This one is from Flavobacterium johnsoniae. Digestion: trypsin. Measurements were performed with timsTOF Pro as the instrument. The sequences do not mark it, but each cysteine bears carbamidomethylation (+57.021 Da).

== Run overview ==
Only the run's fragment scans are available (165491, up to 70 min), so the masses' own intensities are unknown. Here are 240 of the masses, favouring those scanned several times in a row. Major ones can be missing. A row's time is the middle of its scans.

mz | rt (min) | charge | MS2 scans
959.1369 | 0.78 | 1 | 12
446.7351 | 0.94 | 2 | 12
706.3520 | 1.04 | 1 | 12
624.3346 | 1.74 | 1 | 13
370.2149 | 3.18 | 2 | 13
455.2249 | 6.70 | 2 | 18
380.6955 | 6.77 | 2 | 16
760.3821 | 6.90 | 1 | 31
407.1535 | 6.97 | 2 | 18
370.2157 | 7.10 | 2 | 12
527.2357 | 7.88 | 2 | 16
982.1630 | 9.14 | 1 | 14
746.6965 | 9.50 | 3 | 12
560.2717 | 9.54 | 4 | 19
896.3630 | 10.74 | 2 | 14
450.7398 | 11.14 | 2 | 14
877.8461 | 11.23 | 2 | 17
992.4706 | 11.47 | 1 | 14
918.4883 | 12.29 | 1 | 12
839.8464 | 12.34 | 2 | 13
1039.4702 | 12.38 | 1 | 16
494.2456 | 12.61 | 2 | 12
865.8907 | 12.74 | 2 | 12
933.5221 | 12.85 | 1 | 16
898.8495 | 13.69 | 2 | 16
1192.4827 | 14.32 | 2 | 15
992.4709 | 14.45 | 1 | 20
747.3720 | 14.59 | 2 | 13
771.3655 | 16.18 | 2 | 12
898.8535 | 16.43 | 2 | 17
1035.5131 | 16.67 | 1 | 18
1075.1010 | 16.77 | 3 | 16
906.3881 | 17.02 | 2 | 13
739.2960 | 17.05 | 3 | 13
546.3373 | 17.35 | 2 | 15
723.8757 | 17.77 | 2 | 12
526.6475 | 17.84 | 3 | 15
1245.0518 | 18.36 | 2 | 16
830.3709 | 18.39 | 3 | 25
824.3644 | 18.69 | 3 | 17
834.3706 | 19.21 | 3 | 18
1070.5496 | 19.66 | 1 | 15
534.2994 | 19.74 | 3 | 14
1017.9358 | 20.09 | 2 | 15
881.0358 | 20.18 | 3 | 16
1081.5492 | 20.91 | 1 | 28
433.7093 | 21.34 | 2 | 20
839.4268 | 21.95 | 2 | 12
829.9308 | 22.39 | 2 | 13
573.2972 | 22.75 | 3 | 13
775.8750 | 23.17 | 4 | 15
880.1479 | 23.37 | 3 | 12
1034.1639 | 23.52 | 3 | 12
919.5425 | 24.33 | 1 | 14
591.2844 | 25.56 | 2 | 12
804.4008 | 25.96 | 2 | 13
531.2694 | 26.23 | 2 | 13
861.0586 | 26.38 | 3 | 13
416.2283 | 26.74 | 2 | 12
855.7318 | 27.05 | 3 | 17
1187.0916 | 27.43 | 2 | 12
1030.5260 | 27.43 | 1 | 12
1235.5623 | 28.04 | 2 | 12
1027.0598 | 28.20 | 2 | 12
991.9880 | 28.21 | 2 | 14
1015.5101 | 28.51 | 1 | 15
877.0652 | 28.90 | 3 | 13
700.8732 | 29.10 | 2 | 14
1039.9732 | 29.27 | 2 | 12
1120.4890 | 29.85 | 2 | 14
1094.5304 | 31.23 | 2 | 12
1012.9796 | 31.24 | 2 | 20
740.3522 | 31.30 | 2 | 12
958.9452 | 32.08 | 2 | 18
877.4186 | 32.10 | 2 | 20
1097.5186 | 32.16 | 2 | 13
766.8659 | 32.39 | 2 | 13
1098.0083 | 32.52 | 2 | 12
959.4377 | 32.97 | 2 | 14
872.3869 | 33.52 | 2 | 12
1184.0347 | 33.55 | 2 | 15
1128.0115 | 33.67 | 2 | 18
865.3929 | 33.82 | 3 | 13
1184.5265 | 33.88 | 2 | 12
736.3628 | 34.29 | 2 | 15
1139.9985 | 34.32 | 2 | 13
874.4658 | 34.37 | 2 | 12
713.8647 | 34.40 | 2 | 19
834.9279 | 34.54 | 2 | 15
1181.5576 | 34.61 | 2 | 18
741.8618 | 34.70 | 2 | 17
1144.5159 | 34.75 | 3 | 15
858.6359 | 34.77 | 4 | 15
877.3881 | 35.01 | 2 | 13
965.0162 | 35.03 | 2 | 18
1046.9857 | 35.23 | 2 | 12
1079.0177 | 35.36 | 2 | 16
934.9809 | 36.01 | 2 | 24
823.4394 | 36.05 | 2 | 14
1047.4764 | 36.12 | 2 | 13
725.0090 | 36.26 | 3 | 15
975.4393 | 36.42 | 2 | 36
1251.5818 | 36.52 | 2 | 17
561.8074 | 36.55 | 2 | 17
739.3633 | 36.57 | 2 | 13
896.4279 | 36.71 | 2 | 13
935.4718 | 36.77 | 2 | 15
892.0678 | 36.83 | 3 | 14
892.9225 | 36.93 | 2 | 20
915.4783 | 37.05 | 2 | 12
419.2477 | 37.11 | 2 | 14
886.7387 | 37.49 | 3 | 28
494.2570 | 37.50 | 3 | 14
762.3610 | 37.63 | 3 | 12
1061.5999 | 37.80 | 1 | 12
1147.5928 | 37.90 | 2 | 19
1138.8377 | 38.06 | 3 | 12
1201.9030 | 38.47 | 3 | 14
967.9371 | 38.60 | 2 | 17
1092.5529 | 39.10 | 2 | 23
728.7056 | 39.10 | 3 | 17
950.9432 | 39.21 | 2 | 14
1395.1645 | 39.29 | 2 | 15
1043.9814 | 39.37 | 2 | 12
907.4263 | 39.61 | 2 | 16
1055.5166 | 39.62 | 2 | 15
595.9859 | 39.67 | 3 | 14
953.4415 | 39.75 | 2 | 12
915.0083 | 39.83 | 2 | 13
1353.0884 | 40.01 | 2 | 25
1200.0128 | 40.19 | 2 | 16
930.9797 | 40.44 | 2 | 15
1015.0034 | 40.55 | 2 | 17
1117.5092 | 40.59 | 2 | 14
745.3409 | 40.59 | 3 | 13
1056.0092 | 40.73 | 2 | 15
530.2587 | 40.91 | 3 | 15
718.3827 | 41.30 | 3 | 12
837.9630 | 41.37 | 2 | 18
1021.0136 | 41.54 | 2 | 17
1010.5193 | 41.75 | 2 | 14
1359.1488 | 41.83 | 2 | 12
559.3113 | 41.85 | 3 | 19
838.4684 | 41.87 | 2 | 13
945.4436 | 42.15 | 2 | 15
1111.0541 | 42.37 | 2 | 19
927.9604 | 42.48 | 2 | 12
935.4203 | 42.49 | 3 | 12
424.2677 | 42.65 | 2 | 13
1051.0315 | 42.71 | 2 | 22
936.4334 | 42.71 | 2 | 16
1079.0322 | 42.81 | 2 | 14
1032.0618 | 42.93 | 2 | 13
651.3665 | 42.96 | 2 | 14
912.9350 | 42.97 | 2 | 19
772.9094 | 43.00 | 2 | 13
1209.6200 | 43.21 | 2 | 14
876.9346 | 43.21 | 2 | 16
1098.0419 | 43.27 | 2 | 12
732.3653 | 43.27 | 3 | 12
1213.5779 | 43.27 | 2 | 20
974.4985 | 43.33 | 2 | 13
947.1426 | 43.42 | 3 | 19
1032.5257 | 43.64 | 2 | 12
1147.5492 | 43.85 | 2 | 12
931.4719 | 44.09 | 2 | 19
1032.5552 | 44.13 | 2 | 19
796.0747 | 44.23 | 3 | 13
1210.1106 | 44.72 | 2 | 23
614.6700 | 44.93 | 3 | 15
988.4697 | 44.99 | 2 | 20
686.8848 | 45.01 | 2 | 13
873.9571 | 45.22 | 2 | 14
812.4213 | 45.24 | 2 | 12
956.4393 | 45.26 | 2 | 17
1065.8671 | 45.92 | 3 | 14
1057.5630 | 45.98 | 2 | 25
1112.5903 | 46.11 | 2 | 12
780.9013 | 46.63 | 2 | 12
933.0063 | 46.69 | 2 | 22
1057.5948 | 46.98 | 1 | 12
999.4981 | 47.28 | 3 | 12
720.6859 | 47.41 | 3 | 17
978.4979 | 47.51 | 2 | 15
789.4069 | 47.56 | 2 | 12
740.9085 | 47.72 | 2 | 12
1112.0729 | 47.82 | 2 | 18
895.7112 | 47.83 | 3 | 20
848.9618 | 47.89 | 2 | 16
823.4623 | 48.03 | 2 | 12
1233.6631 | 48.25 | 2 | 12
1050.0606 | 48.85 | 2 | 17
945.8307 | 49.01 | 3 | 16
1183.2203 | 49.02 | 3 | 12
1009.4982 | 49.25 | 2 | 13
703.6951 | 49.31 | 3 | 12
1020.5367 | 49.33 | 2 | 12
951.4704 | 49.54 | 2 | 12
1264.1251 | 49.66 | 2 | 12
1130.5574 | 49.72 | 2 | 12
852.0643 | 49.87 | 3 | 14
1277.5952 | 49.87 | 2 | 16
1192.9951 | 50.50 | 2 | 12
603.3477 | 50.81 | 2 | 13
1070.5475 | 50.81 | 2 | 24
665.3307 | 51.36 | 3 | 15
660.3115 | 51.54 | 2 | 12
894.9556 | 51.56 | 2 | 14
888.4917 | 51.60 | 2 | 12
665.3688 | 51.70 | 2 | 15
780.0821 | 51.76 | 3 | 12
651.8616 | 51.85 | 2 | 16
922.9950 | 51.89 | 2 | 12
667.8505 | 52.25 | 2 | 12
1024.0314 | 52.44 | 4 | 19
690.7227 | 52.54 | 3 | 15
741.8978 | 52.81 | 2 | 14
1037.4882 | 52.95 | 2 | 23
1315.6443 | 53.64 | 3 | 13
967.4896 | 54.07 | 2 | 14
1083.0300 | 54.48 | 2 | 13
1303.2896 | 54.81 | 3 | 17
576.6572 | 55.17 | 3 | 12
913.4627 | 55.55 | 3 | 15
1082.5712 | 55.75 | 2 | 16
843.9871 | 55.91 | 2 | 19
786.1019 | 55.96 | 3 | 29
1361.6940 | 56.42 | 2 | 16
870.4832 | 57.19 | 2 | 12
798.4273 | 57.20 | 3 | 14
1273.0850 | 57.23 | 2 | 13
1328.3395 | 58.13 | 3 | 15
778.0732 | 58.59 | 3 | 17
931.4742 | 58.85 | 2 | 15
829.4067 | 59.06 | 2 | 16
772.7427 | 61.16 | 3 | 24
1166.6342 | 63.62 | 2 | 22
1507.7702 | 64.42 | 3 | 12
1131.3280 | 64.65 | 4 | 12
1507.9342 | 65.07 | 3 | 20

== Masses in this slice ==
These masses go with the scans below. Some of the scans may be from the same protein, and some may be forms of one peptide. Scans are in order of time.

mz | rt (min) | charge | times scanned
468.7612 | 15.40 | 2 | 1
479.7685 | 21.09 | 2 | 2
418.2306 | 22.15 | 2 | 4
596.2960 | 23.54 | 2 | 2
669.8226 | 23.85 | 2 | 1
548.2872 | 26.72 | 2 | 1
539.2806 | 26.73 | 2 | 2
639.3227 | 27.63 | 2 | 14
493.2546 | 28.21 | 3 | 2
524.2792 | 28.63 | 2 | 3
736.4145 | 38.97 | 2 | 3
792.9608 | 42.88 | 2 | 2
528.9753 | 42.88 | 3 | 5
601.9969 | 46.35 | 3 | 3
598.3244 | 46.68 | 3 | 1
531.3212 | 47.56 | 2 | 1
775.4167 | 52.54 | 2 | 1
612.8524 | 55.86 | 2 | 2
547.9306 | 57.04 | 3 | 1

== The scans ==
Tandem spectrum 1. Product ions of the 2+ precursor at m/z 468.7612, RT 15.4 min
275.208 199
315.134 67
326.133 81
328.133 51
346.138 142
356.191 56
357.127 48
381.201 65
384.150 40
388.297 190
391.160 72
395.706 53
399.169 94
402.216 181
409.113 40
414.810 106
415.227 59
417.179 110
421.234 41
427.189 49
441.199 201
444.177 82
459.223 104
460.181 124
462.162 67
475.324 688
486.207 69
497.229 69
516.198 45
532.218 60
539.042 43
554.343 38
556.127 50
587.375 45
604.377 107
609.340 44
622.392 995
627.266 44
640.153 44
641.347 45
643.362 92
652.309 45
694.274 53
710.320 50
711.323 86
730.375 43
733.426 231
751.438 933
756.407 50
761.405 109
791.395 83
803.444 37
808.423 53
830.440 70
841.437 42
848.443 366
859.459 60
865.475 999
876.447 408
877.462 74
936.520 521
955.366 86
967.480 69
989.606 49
Fragment annotation: {"275.208": "y2", "315.134": "b3", "388.297": "y3", "391.160": "int(NEF)", "395.706": "b7^2", "475.324": "y4", "604.377": "y5-18", "622.392": "y5", "733.426": "y6-18", "751.438": "y6", "848.443": "y7-17", "865.475": "y7", "936.520": "precursor"}
Possible sequences:
1) ANEFSIKK: 0.99
Protein: MoxR-like ATPase (SAMN05444388_10999, A0A1M6P134)

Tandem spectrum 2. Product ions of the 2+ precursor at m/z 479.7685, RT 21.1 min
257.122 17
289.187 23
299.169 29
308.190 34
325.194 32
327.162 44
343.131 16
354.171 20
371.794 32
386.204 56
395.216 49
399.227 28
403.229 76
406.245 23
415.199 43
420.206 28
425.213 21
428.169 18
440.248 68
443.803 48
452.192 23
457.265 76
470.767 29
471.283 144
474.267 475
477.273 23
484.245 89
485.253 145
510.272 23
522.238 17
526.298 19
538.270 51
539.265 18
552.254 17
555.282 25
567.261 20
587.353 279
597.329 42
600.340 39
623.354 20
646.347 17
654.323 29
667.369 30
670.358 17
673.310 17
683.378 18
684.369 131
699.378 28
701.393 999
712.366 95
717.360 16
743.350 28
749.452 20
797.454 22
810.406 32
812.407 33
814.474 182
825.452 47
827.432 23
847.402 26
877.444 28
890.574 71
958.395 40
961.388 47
Fragment annotation: {"257.122": "int(ANA)", "289.187": "y3", "299.169": "int(NLA)", "354.171": "b4-18", "386.204": "y4-17", "399.227": "y8-17^2", "403.229": "y4", "470.767": "precursor-18^2", "474.267": "y5", "587.353": "y6", "670.358": "b7", "684.369": "y7-17", "701.393": "y7", "797.454": "y8-17", "814.474": "y8"}
Possible sequences:
1) GSINLANAAK: 0.99
Protein: MoxR-like ATPase (SAMN05444388_10999, A0A1M6P134)

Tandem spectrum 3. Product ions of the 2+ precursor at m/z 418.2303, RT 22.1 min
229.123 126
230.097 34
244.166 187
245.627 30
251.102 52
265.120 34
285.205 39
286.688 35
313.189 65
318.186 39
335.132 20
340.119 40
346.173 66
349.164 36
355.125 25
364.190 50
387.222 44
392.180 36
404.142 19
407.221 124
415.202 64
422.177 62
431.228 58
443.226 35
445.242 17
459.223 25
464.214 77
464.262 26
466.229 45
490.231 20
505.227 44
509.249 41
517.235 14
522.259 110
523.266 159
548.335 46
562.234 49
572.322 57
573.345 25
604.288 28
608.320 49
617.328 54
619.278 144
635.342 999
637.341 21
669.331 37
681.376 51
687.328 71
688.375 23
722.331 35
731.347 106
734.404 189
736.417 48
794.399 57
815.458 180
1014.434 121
Fragment annotation: {"244.166": "y2", "392.180": "int(IDY)", "407.221": "y3", "505.227": "y4-17", "522.259": "y4", "617.328": "y5-18", "635.342": "y5", "734.404": "y6"}
Possible sequences:
1) TVIDYPK: 0.99
Protein: MoxR-like ATPase (SAMN05444388_10999, A0A1M6P134)

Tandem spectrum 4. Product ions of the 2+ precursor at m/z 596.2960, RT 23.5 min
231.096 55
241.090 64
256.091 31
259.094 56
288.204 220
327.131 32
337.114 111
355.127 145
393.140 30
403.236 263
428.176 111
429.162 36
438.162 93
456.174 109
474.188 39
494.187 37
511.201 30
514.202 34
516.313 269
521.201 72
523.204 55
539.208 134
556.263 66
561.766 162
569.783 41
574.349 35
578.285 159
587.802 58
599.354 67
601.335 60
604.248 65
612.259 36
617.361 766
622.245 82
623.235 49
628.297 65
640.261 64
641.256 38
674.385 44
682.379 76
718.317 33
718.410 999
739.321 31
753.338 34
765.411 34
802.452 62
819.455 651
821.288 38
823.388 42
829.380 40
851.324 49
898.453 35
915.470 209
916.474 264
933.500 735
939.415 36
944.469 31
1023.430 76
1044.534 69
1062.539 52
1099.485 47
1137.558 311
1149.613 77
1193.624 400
Fragment annotation: {"231.096": "a2", "259.094": "b2", "288.204": "y2", "355.127": "b3-18", "403.236": "y3", "456.174": "b4-18", "474.188": "b4", "516.313": "y4", "599.354": "y5-18", "617.361": "y5", "718.410": "y6", "819.455": "y7", "916.474": "y8-17", "933.500": "y8", "1044.534": "y9-18", "1062.539": "y9"}
Possible sequences:
1) EENTTTLDIR: 0.99
Protein: MoxR-like ATPase (SAMN05444388_10999, A0A1M6P134)

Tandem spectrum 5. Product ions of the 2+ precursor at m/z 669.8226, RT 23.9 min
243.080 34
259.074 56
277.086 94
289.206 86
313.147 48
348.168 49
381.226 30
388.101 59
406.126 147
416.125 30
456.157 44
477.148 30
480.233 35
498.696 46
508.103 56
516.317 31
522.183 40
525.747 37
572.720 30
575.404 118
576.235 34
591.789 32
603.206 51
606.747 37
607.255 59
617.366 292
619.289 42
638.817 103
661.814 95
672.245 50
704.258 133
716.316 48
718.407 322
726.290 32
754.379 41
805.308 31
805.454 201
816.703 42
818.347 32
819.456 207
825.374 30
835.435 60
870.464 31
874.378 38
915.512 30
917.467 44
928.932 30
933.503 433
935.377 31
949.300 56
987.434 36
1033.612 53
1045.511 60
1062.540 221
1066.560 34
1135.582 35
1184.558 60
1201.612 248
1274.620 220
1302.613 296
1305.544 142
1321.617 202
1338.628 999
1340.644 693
Compared with scan 4, the neutral mass is about 147.05 Da heavier. Recurring here: that scan's y4, y5, y6, y7, y8 and y9.
Fragment annotation: {"259.074": "b2-18", "277.086": "b2", "406.126": "b3", "516.317": "y4", "603.206": "b5-18", "617.366": "y5", "704.258": "b6-18", "718.407": "y6", "805.308": "b7-18", "819.456": "y7", "933.503": "y8", "987.434": "b9-64", "1045.511": "y9-17", "1062.540": "y9", "1338.628": "precursor"}
Possible sequences:
1) M(ox)EENTTTLDIR: 0.90
Protein: MoxR-like ATPase (SAMN05444388_10999, A0A1M6P134)

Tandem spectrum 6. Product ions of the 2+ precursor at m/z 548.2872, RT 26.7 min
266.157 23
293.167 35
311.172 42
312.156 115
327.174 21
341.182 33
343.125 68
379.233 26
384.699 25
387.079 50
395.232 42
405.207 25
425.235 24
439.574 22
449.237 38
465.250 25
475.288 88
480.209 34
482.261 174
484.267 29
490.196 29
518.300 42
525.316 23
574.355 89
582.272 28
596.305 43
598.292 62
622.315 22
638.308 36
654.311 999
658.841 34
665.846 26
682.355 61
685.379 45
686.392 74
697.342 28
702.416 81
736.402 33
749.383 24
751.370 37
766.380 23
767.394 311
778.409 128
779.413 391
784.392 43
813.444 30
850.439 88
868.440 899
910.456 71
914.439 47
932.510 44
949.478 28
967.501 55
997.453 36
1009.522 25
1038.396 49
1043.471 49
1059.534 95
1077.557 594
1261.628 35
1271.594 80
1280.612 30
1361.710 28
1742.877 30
Fragment annotation: {"311.172": "b3-18", "312.156": "b3-17", "395.232": "y3", "425.235": "b4-17", "482.261": "y4", "484.267": "y9^2", "596.305": "b6-18", "654.311": "y6", "749.383": "y7-18", "767.394": "y7", "784.392": "b8-18", "850.439": "y8-18", "868.440": "y8", "949.478": "b9", "967.501": "y9"}
Possible sequences:
1) QVTIGDSTFK: 0.99
Protein: MoxR-like ATPase (SAMN05444388_10999, A0A1M6P134)

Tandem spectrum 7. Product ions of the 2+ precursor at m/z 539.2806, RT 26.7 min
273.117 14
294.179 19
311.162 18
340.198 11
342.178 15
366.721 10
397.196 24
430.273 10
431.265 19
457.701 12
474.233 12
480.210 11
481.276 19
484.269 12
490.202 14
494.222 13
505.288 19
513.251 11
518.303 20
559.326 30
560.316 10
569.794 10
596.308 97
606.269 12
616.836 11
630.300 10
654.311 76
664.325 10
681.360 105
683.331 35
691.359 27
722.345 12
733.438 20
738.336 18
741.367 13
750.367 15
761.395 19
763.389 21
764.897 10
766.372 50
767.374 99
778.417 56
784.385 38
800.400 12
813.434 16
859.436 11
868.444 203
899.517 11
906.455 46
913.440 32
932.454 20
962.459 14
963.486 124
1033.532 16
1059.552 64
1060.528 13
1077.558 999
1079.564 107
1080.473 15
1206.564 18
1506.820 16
Fragment annotation: none
Possible sequences: no confident match

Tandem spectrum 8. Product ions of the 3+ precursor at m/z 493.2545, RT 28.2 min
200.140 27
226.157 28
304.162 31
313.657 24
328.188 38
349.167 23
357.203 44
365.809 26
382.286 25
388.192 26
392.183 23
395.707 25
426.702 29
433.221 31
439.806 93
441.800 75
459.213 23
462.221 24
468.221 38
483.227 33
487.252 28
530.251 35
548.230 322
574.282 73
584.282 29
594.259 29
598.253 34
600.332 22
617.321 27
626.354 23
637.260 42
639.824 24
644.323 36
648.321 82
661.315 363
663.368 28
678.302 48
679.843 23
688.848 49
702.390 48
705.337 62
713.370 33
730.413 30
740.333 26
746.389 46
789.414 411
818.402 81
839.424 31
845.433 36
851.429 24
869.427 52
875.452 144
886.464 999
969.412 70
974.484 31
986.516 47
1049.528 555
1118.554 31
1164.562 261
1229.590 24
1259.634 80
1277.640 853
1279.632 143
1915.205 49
Compared with scan 3, this peptide measures about 642.30 Da heavier. Moved by the same mass: scan 3's y2 to 886.464 (y7 here), y3 to 1049.528 (y8 here), y4 to 1164.562 (y9 here), y5 to 1277.640 (y10 here).
Fragment annotation: {"226.157": "int(PK)", "304.162": "y2", "328.188": "int(VID)", "392.183": "int(IDY)", "487.252": "precursor-18^3", "548.230": "y4", "574.282": "b5-18", "661.315": "y5", "789.414": "y6", "886.464": "y7", "1049.528": "y8", "1164.562": "y9", "1259.634": "y10-18", "1277.640": "y10"}
Possible sequences:
1) TVIDYPKIDEER: 0.99
Protein: MoxR-like ATPase (SAMN05444388_10999, A0A1M6P134)

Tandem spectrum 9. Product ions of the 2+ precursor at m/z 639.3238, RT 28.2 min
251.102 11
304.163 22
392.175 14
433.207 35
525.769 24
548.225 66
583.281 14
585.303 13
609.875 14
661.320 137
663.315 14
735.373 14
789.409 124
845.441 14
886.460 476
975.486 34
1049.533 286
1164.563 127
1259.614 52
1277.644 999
Compared with scan 8, this peptide measures about 200.11 Da lighter. Shared peaks include that scan's y2, y4, y5, y6, y7, y8 and y9.
Fragment annotation: {"304.163": "y2", "392.175": "b3", "433.207": "y3", "548.225": "y4", "661.320": "y5", "789.409": "y6", "845.441": "b7", "886.460": "y7", "1049.533": "y8", "1164.563": "y9", "1277.644": "precursor"}
Possible sequences:
1) IDYPKIDEER: 0.99
Protein: MoxR-like ATPase (SAMN05444388_10999, A0A1M6P134)

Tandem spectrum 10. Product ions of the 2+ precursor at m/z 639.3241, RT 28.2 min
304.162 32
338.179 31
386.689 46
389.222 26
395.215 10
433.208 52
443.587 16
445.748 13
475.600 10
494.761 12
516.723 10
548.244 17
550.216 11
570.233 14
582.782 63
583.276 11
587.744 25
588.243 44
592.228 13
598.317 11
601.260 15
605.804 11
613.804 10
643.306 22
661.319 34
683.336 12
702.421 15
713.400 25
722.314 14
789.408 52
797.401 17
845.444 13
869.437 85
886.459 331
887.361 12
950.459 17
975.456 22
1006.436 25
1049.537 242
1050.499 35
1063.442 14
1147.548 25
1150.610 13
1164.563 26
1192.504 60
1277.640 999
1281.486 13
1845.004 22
Same precursor as scan 9 and at about the same time. Shared peaks include scan 9's b7, y2, y3, y5, y6, y7, y8 and y9.
Fragment annotation: {"304.162": "y2", "386.689": "y6-17^2", "389.222": "int(YPK)", "395.215": "y6^2", "433.208": "y3", "548.244": "y4", "582.782": "y9^2", "643.306": "y5-18", "661.319": "y5", "713.400": "b6-17", "789.408": "y6", "845.444": "b7", "869.437": "y7-17", "886.459": "y7", "1049.537": "y8", "1147.548": "y9-17", "1164.563": "y9", "1277.640": "precursor"}
Possible sequences:
1) IDYPKIDEER: 0.99
Protein: MoxR-like ATPase (SAMN05444388_10999, A0A1M6P134)

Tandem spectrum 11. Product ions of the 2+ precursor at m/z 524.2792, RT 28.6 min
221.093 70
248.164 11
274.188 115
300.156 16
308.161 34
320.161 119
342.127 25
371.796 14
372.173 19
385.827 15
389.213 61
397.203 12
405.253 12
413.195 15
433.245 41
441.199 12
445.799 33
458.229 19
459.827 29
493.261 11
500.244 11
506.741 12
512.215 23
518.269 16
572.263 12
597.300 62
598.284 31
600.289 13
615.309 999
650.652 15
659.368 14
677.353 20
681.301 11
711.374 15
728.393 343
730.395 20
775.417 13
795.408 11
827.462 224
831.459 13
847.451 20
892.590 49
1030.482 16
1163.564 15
Fragment annotation: {"221.093": "b2", "274.188": "y2", "308.161": "y5^2", "320.161": "b3", "342.127": "int(PED)", "389.213": "y3", "405.253": "a4", "433.245": "b4", "441.199": "int(PEDV)", "500.244": "y4-18", "597.300": "y5-18", "598.284": "y5-17", "615.309": "y5", "711.374": "y6-17", "728.393": "y6", "827.462": "y7"}
Possible sequences:
1) GYVIPEDVR: 0.99
Protein: MoxR-like ATPase (SAMN05444388_10999, A0A1M6P134)

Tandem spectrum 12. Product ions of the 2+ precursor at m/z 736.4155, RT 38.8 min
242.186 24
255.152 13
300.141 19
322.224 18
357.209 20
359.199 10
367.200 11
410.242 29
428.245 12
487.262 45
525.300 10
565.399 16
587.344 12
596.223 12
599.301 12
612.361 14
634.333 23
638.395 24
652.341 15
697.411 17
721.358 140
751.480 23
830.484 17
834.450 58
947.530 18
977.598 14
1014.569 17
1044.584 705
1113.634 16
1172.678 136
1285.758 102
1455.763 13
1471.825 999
Fragment annotation: {"242.186": "int(LK)", "359.199": "y3", "410.242": "b4-18", "428.245": "b4", "487.262": "y5", "525.300": "b5", "634.333": "y6", "638.395": "b6", "721.358": "y7", "751.480": "b7", "834.450": "y8", "947.530": "y9", "1044.584": "y10", "1113.634": "b11", "1172.678": "y11", "1285.758": "y12", "1471.825": "precursor"}
Possible sequences:
1) ADLKPLISFGASPR: 0.99
Protein: MoxR-like ATPase (SAMN05444388_10999, A0A1M6P134)

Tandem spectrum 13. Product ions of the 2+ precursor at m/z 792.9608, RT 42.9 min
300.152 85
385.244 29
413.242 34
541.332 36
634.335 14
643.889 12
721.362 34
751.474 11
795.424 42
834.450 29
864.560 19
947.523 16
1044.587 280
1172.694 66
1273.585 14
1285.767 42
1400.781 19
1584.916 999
Relative to scan 12, the neutral mass is about 113.09 Da heavier. The peaks in common include that scan's y6, y7, y8, y9, y10, y11 and y12. Shifted by that mass: scan 12's b4 to 541.332 (b5 here), b6 to 751.474 (b7 here), b7 to 864.560 (b8 here).
Fragment annotation: {"300.152": "b3", "385.244": "a4", "413.242": "b4", "541.332": "b5", "634.335": "y6", "721.362": "y7", "751.474": "b7", "834.450": "y8", "864.560": "b8", "947.523": "y9", "1044.587": "y10", "1172.694": "y11", "1285.767": "y12", "1400.781": "y13", "1584.916": "precursor"}
Possible sequences:
1) LADLKPLISFGASPR: 0.99
Protein: MoxR-like ATPase (SAMN05444388_10999, A0A1M6P134)

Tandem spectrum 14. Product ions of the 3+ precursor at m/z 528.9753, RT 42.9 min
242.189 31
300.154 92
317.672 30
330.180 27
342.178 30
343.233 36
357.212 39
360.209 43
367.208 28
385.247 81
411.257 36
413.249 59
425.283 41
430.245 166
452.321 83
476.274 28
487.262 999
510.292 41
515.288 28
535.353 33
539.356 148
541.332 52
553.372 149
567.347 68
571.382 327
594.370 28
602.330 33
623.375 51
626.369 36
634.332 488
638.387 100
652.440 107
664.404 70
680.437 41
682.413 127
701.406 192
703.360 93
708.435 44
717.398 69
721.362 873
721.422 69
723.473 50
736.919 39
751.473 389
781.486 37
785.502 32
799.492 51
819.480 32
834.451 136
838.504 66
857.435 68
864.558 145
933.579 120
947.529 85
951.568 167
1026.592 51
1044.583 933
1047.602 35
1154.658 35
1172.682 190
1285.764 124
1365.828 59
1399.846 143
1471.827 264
Same neutral mass as scan 13, at another charge and at about the same time. Shared peaks include that scan's b8, y6, y7, y8, y9, y10, y11 and y12.
Fragment annotation: {"300.154": "b3", "317.672": "y6^2", "342.178": "y3-17", "357.212": "int(DLK)", "411.257": "int(PLIS)", "430.245": "y4", "452.321": "int(LKPL)", "487.262": "y5", "541.332": "b5", "634.332": "y6", "638.387": "b6", "703.360": "y7-18", "721.362": "y7", "723.473": "a7", "751.473": "b7", "834.451": "y8", "864.558": "b8", "933.579": "b9-18", "947.529": "y9", "1044.583": "y10", "1154.658": "y11-18", "1172.682": "y11", "1285.764": "y12", "1471.827": "y14"}
Possible sequences:
1) LADLKPLISFGASPR: 0.99
Protein: MoxR-like ATPase (SAMN05444388_10999, A0A1M6P134)

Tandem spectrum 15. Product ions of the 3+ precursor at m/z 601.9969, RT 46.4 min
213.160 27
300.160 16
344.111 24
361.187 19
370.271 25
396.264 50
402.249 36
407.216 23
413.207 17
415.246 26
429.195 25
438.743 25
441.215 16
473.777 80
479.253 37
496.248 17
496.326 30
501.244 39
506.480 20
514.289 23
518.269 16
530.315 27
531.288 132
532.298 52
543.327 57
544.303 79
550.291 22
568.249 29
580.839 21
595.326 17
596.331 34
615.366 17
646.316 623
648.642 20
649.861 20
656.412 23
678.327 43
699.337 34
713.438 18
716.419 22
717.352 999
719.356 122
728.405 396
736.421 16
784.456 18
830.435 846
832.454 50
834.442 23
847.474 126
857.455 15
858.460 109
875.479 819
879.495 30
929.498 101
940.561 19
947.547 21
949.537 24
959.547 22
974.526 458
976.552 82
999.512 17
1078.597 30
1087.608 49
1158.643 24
Fragment annotation: {"213.160": "int(VL)", "361.187": "int(NFV)", "396.264": "b4", "402.249": "y3", "407.216": "y7-17^2", "429.195": "int(LADE)", "531.288": "y4", "543.327": "b5", "596.331": "precursor-17^3", "646.316": "y5", "699.337": "y6-18", "717.352": "y6", "728.405": "b7", "830.435": "y7", "857.455": "b8-18", "858.460": "b8-17", "875.479": "b8", "929.498": "y8"}
Possible sequences:
1) KGPIFANFVLADEINR: 0.99
Protein: MoxR-like ATPase (SAMN05444388_10999, A0A1M6P134)

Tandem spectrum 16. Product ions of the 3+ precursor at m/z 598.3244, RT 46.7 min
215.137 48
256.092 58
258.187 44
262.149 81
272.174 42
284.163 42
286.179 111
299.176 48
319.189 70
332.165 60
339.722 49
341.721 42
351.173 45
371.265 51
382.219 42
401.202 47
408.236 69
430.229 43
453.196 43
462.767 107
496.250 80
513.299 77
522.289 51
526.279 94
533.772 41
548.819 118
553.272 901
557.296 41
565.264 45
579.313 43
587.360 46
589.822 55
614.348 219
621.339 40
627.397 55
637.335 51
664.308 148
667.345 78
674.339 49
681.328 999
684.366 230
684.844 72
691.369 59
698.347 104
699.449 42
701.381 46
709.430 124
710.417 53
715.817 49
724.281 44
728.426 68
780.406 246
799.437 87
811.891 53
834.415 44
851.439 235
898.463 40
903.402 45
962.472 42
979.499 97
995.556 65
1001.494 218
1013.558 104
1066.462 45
Fragment annotation: {"215.137": "b2", "262.149": "y2", "286.179": "b3", "332.165": "y6-18^2", "430.229": "int(TLSQ)", "496.250": "y4", "513.299": "b5", "533.772": "y10^2", "553.272": "y5", "614.348": "b6", "664.308": "y6-17", "681.328": "y6", "709.430": "b7-18", "710.417": "b7-17", "780.406": "y7", "834.415": "y8-17", "851.439": "y8", "962.472": "y9-17", "979.499": "y9", "995.556": "b10-18", "1013.558": "b10"}
Possible sequences:
1) TLAINTLSQAVQGSFSR: 0.99
Protein: MoxR-like ATPase (SAMN05444388_10999, A0A1M6P134)

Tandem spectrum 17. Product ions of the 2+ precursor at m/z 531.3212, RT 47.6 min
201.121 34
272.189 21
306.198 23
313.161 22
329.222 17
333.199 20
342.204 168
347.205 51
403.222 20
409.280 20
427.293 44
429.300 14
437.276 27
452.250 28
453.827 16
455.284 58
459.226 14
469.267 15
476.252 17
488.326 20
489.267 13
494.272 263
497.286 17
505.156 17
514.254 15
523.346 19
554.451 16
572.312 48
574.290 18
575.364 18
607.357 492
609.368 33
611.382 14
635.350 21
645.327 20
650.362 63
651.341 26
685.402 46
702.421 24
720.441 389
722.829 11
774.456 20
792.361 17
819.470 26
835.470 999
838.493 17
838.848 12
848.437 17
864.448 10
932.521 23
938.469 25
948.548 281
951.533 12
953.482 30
Fragment annotation: {"342.204": "b3", "347.205": "y3", "427.293": "a4", "437.276": "b4-18", "455.284": "b4", "494.272": "y4", "607.357": "y5", "702.421": "y6-18", "720.441": "y6", "835.470": "y7", "948.548": "y8"}
Possible sequences:
1) ILDIIFATR: 0.99
Protein: MoxR-like ATPase (SAMN05444388_10999, A0A1M6P134)

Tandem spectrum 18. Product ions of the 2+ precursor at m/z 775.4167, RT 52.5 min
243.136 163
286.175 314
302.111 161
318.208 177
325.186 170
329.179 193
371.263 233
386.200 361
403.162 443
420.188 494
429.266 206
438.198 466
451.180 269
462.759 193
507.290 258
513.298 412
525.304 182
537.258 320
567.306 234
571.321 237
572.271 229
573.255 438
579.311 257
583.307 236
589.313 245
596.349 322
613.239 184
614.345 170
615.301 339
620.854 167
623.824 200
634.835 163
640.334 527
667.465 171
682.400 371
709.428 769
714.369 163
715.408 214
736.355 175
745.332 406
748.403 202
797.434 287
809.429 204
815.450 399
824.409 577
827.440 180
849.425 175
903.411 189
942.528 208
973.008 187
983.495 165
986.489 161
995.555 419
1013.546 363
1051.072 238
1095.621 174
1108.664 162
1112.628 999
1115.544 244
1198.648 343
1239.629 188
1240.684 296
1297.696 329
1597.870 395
Compared with scan 16, the neutral mass is about 243.13 Da lighter. Recurring here: scan 16's b3, b5, b6 and b10. Moved by the same mass: that scan's y6 to 438.198 (y4 here), y9 to 736.355 (y7 here).
Fragment annotation: {"286.175": "b3", "329.179": "int(INT)", "386.200": "int(SQAV)", "420.188": "y4-18", "438.198": "y4", "513.298": "b5", "537.258": "y5", "596.349": "b6-18", "614.345": "b6", "709.428": "b7-18", "736.355": "y7", "797.434": "b8-17", "942.528": "b9", "995.555": "b10-18", "1013.546": "b10", "1095.621": "b11-17", "1112.628": "b11", "1240.684": "b12", "1297.696": "b13"}
Possible sequences:
1) TLAINTLSQAVQGSF: 0.99
Protein: MoxR-like ATPase (SAMN05444388_10999, A0A1M6P134)

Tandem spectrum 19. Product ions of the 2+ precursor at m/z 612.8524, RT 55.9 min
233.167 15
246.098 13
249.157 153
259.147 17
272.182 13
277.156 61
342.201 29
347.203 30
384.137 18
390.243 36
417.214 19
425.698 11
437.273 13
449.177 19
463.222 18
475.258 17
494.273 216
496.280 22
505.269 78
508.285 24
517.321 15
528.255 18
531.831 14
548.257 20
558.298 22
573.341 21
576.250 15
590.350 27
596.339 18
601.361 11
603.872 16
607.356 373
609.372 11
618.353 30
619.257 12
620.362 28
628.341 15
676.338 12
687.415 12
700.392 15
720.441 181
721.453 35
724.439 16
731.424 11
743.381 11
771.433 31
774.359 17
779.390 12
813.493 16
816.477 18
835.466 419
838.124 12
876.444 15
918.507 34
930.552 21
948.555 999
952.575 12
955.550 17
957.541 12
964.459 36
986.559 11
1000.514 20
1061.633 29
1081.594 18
Compared with scan 17, this peptide measures about 163.06 Da heavier. Recurring here: that scan's y3, y4, y5, y6, y7 and y8. Shifted by that mass: that scan's b3 to 505.269 (b4 here), b4 to 618.353 (b5 here).
Fragment annotation: {"249.157": "a2", "259.147": "b2-18", "277.156": "b2", "342.201": "int(ILD)", "347.203": "y3", "390.243": "b3", "494.273": "y4", "505.269": "b4", "607.356": "y5", "618.353": "b5", "720.441": "y6", "731.424": "b6", "835.466": "y7", "930.552": "y8-18", "948.555": "y8", "1061.633": "y9"}
Possible sequences:
1) YILDIIFATR: 0.99
Protein: MoxR-like ATPase (SAMN05444388_10999, A0A1M6P134)

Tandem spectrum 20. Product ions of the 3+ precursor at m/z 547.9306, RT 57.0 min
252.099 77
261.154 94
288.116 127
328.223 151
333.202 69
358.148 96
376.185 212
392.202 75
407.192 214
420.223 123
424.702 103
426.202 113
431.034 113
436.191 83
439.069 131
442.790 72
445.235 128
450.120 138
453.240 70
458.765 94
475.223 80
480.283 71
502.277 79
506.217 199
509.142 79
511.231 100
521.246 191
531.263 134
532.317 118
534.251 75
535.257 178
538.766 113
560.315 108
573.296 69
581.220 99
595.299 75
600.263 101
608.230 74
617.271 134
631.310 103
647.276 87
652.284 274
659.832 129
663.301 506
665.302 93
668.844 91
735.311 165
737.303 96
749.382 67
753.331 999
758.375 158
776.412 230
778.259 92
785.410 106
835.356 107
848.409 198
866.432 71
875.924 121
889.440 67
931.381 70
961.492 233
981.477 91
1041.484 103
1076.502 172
Fragment annotation: {"261.154": "y2", "288.116": "b3", "328.223": "int(LLT)", "392.202": "y3", "424.702": "y7-18^2", "475.223": "int(LTME)", "521.246": "y4", "538.766": "y9-18^2", "595.299": "y10-18^2", "652.284": "y5", "663.301": "b6", "668.844": "y11-18^2", "735.311": "y6-18", "753.331": "y6", "758.375": "b7-18", "848.409": "y7-18", "866.432": "y7", "961.492": "y8-18", "1076.502": "y9-18"}
Possible sequences:
1) ESAFIDLLTMEMNK: 0.99
Protein: MoxR-like ATPase (SAMN05444388_10999, A0A1M6P134)

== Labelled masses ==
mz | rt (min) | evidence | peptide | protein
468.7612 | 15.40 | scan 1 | ANEFSIKK | MoxR-like ATPase (A0A1M6P134)
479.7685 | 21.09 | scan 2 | GSINLANAAK | MoxR-like ATPase (A0A1M6P134)
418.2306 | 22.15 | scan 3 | TVIDYPK | MoxR-like ATPase (A0A1M6P134)
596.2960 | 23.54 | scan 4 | EENTTTLDIR | MoxR-like ATPase (A0A1M6P134)
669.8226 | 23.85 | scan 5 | M(ox)EENTTTLDIR | MoxR-like ATPase (A0A1M6P134)
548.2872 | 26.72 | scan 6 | QVTIGDSTFK | MoxR-like ATPase (A0A1M6P134)
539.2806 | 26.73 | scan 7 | unknown | -
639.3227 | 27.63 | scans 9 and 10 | IDYPKIDEER | MoxR-like ATPase (A0A1M6P134)
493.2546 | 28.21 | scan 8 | TVIDYPKIDEER | MoxR-like ATPase (A0A1M6P134)
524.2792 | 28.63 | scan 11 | GYVIPEDVR | MoxR-like ATPase (A0A1M6P134)
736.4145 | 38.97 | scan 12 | ADLKPLISFGASPR | MoxR-like ATPase (A0A1M6P134)
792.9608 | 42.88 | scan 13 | LADLKPLISFGASPR | MoxR-like ATPase (A0A1M6P134)
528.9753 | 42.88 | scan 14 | LADLKPLISFGASPR | MoxR-like ATPase (A0A1M6P134)
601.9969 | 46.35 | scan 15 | KGPIFANFVLADEINR | MoxR-like ATPase (A0A1M6P134)
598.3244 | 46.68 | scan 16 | TLAINTLSQAVQGSFSR | MoxR-like ATPase (A0A1M6P134)
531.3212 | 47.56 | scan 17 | ILDIIFATR | MoxR-like ATPase (A0A1M6P134)
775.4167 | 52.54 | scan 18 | TLAINTLSQAVQGSF | MoxR-like ATPase (A0A1M6P134)
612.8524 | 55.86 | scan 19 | YILDIIFATR | MoxR-like ATPase (A0A1M6P134)
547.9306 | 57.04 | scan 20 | ESAFIDLLTMEMNK | MoxR-like ATPase (A0A1M6P134)

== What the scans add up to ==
- Scans 1, 2, 3, 4, 5, 6, 8, 9, 10, 11, 12, 13, 14, 15, 16, 17, 18, 19 and 20: 17 peptides of MoxR-like ATPase (SAMN05444388_10999, A0A1M6P134). These scans cover residues 1-11, 20-33, 66-82, 104-126, 143-152, 186-197, 239-248, 255-279 and 288-296 of its 334 residues.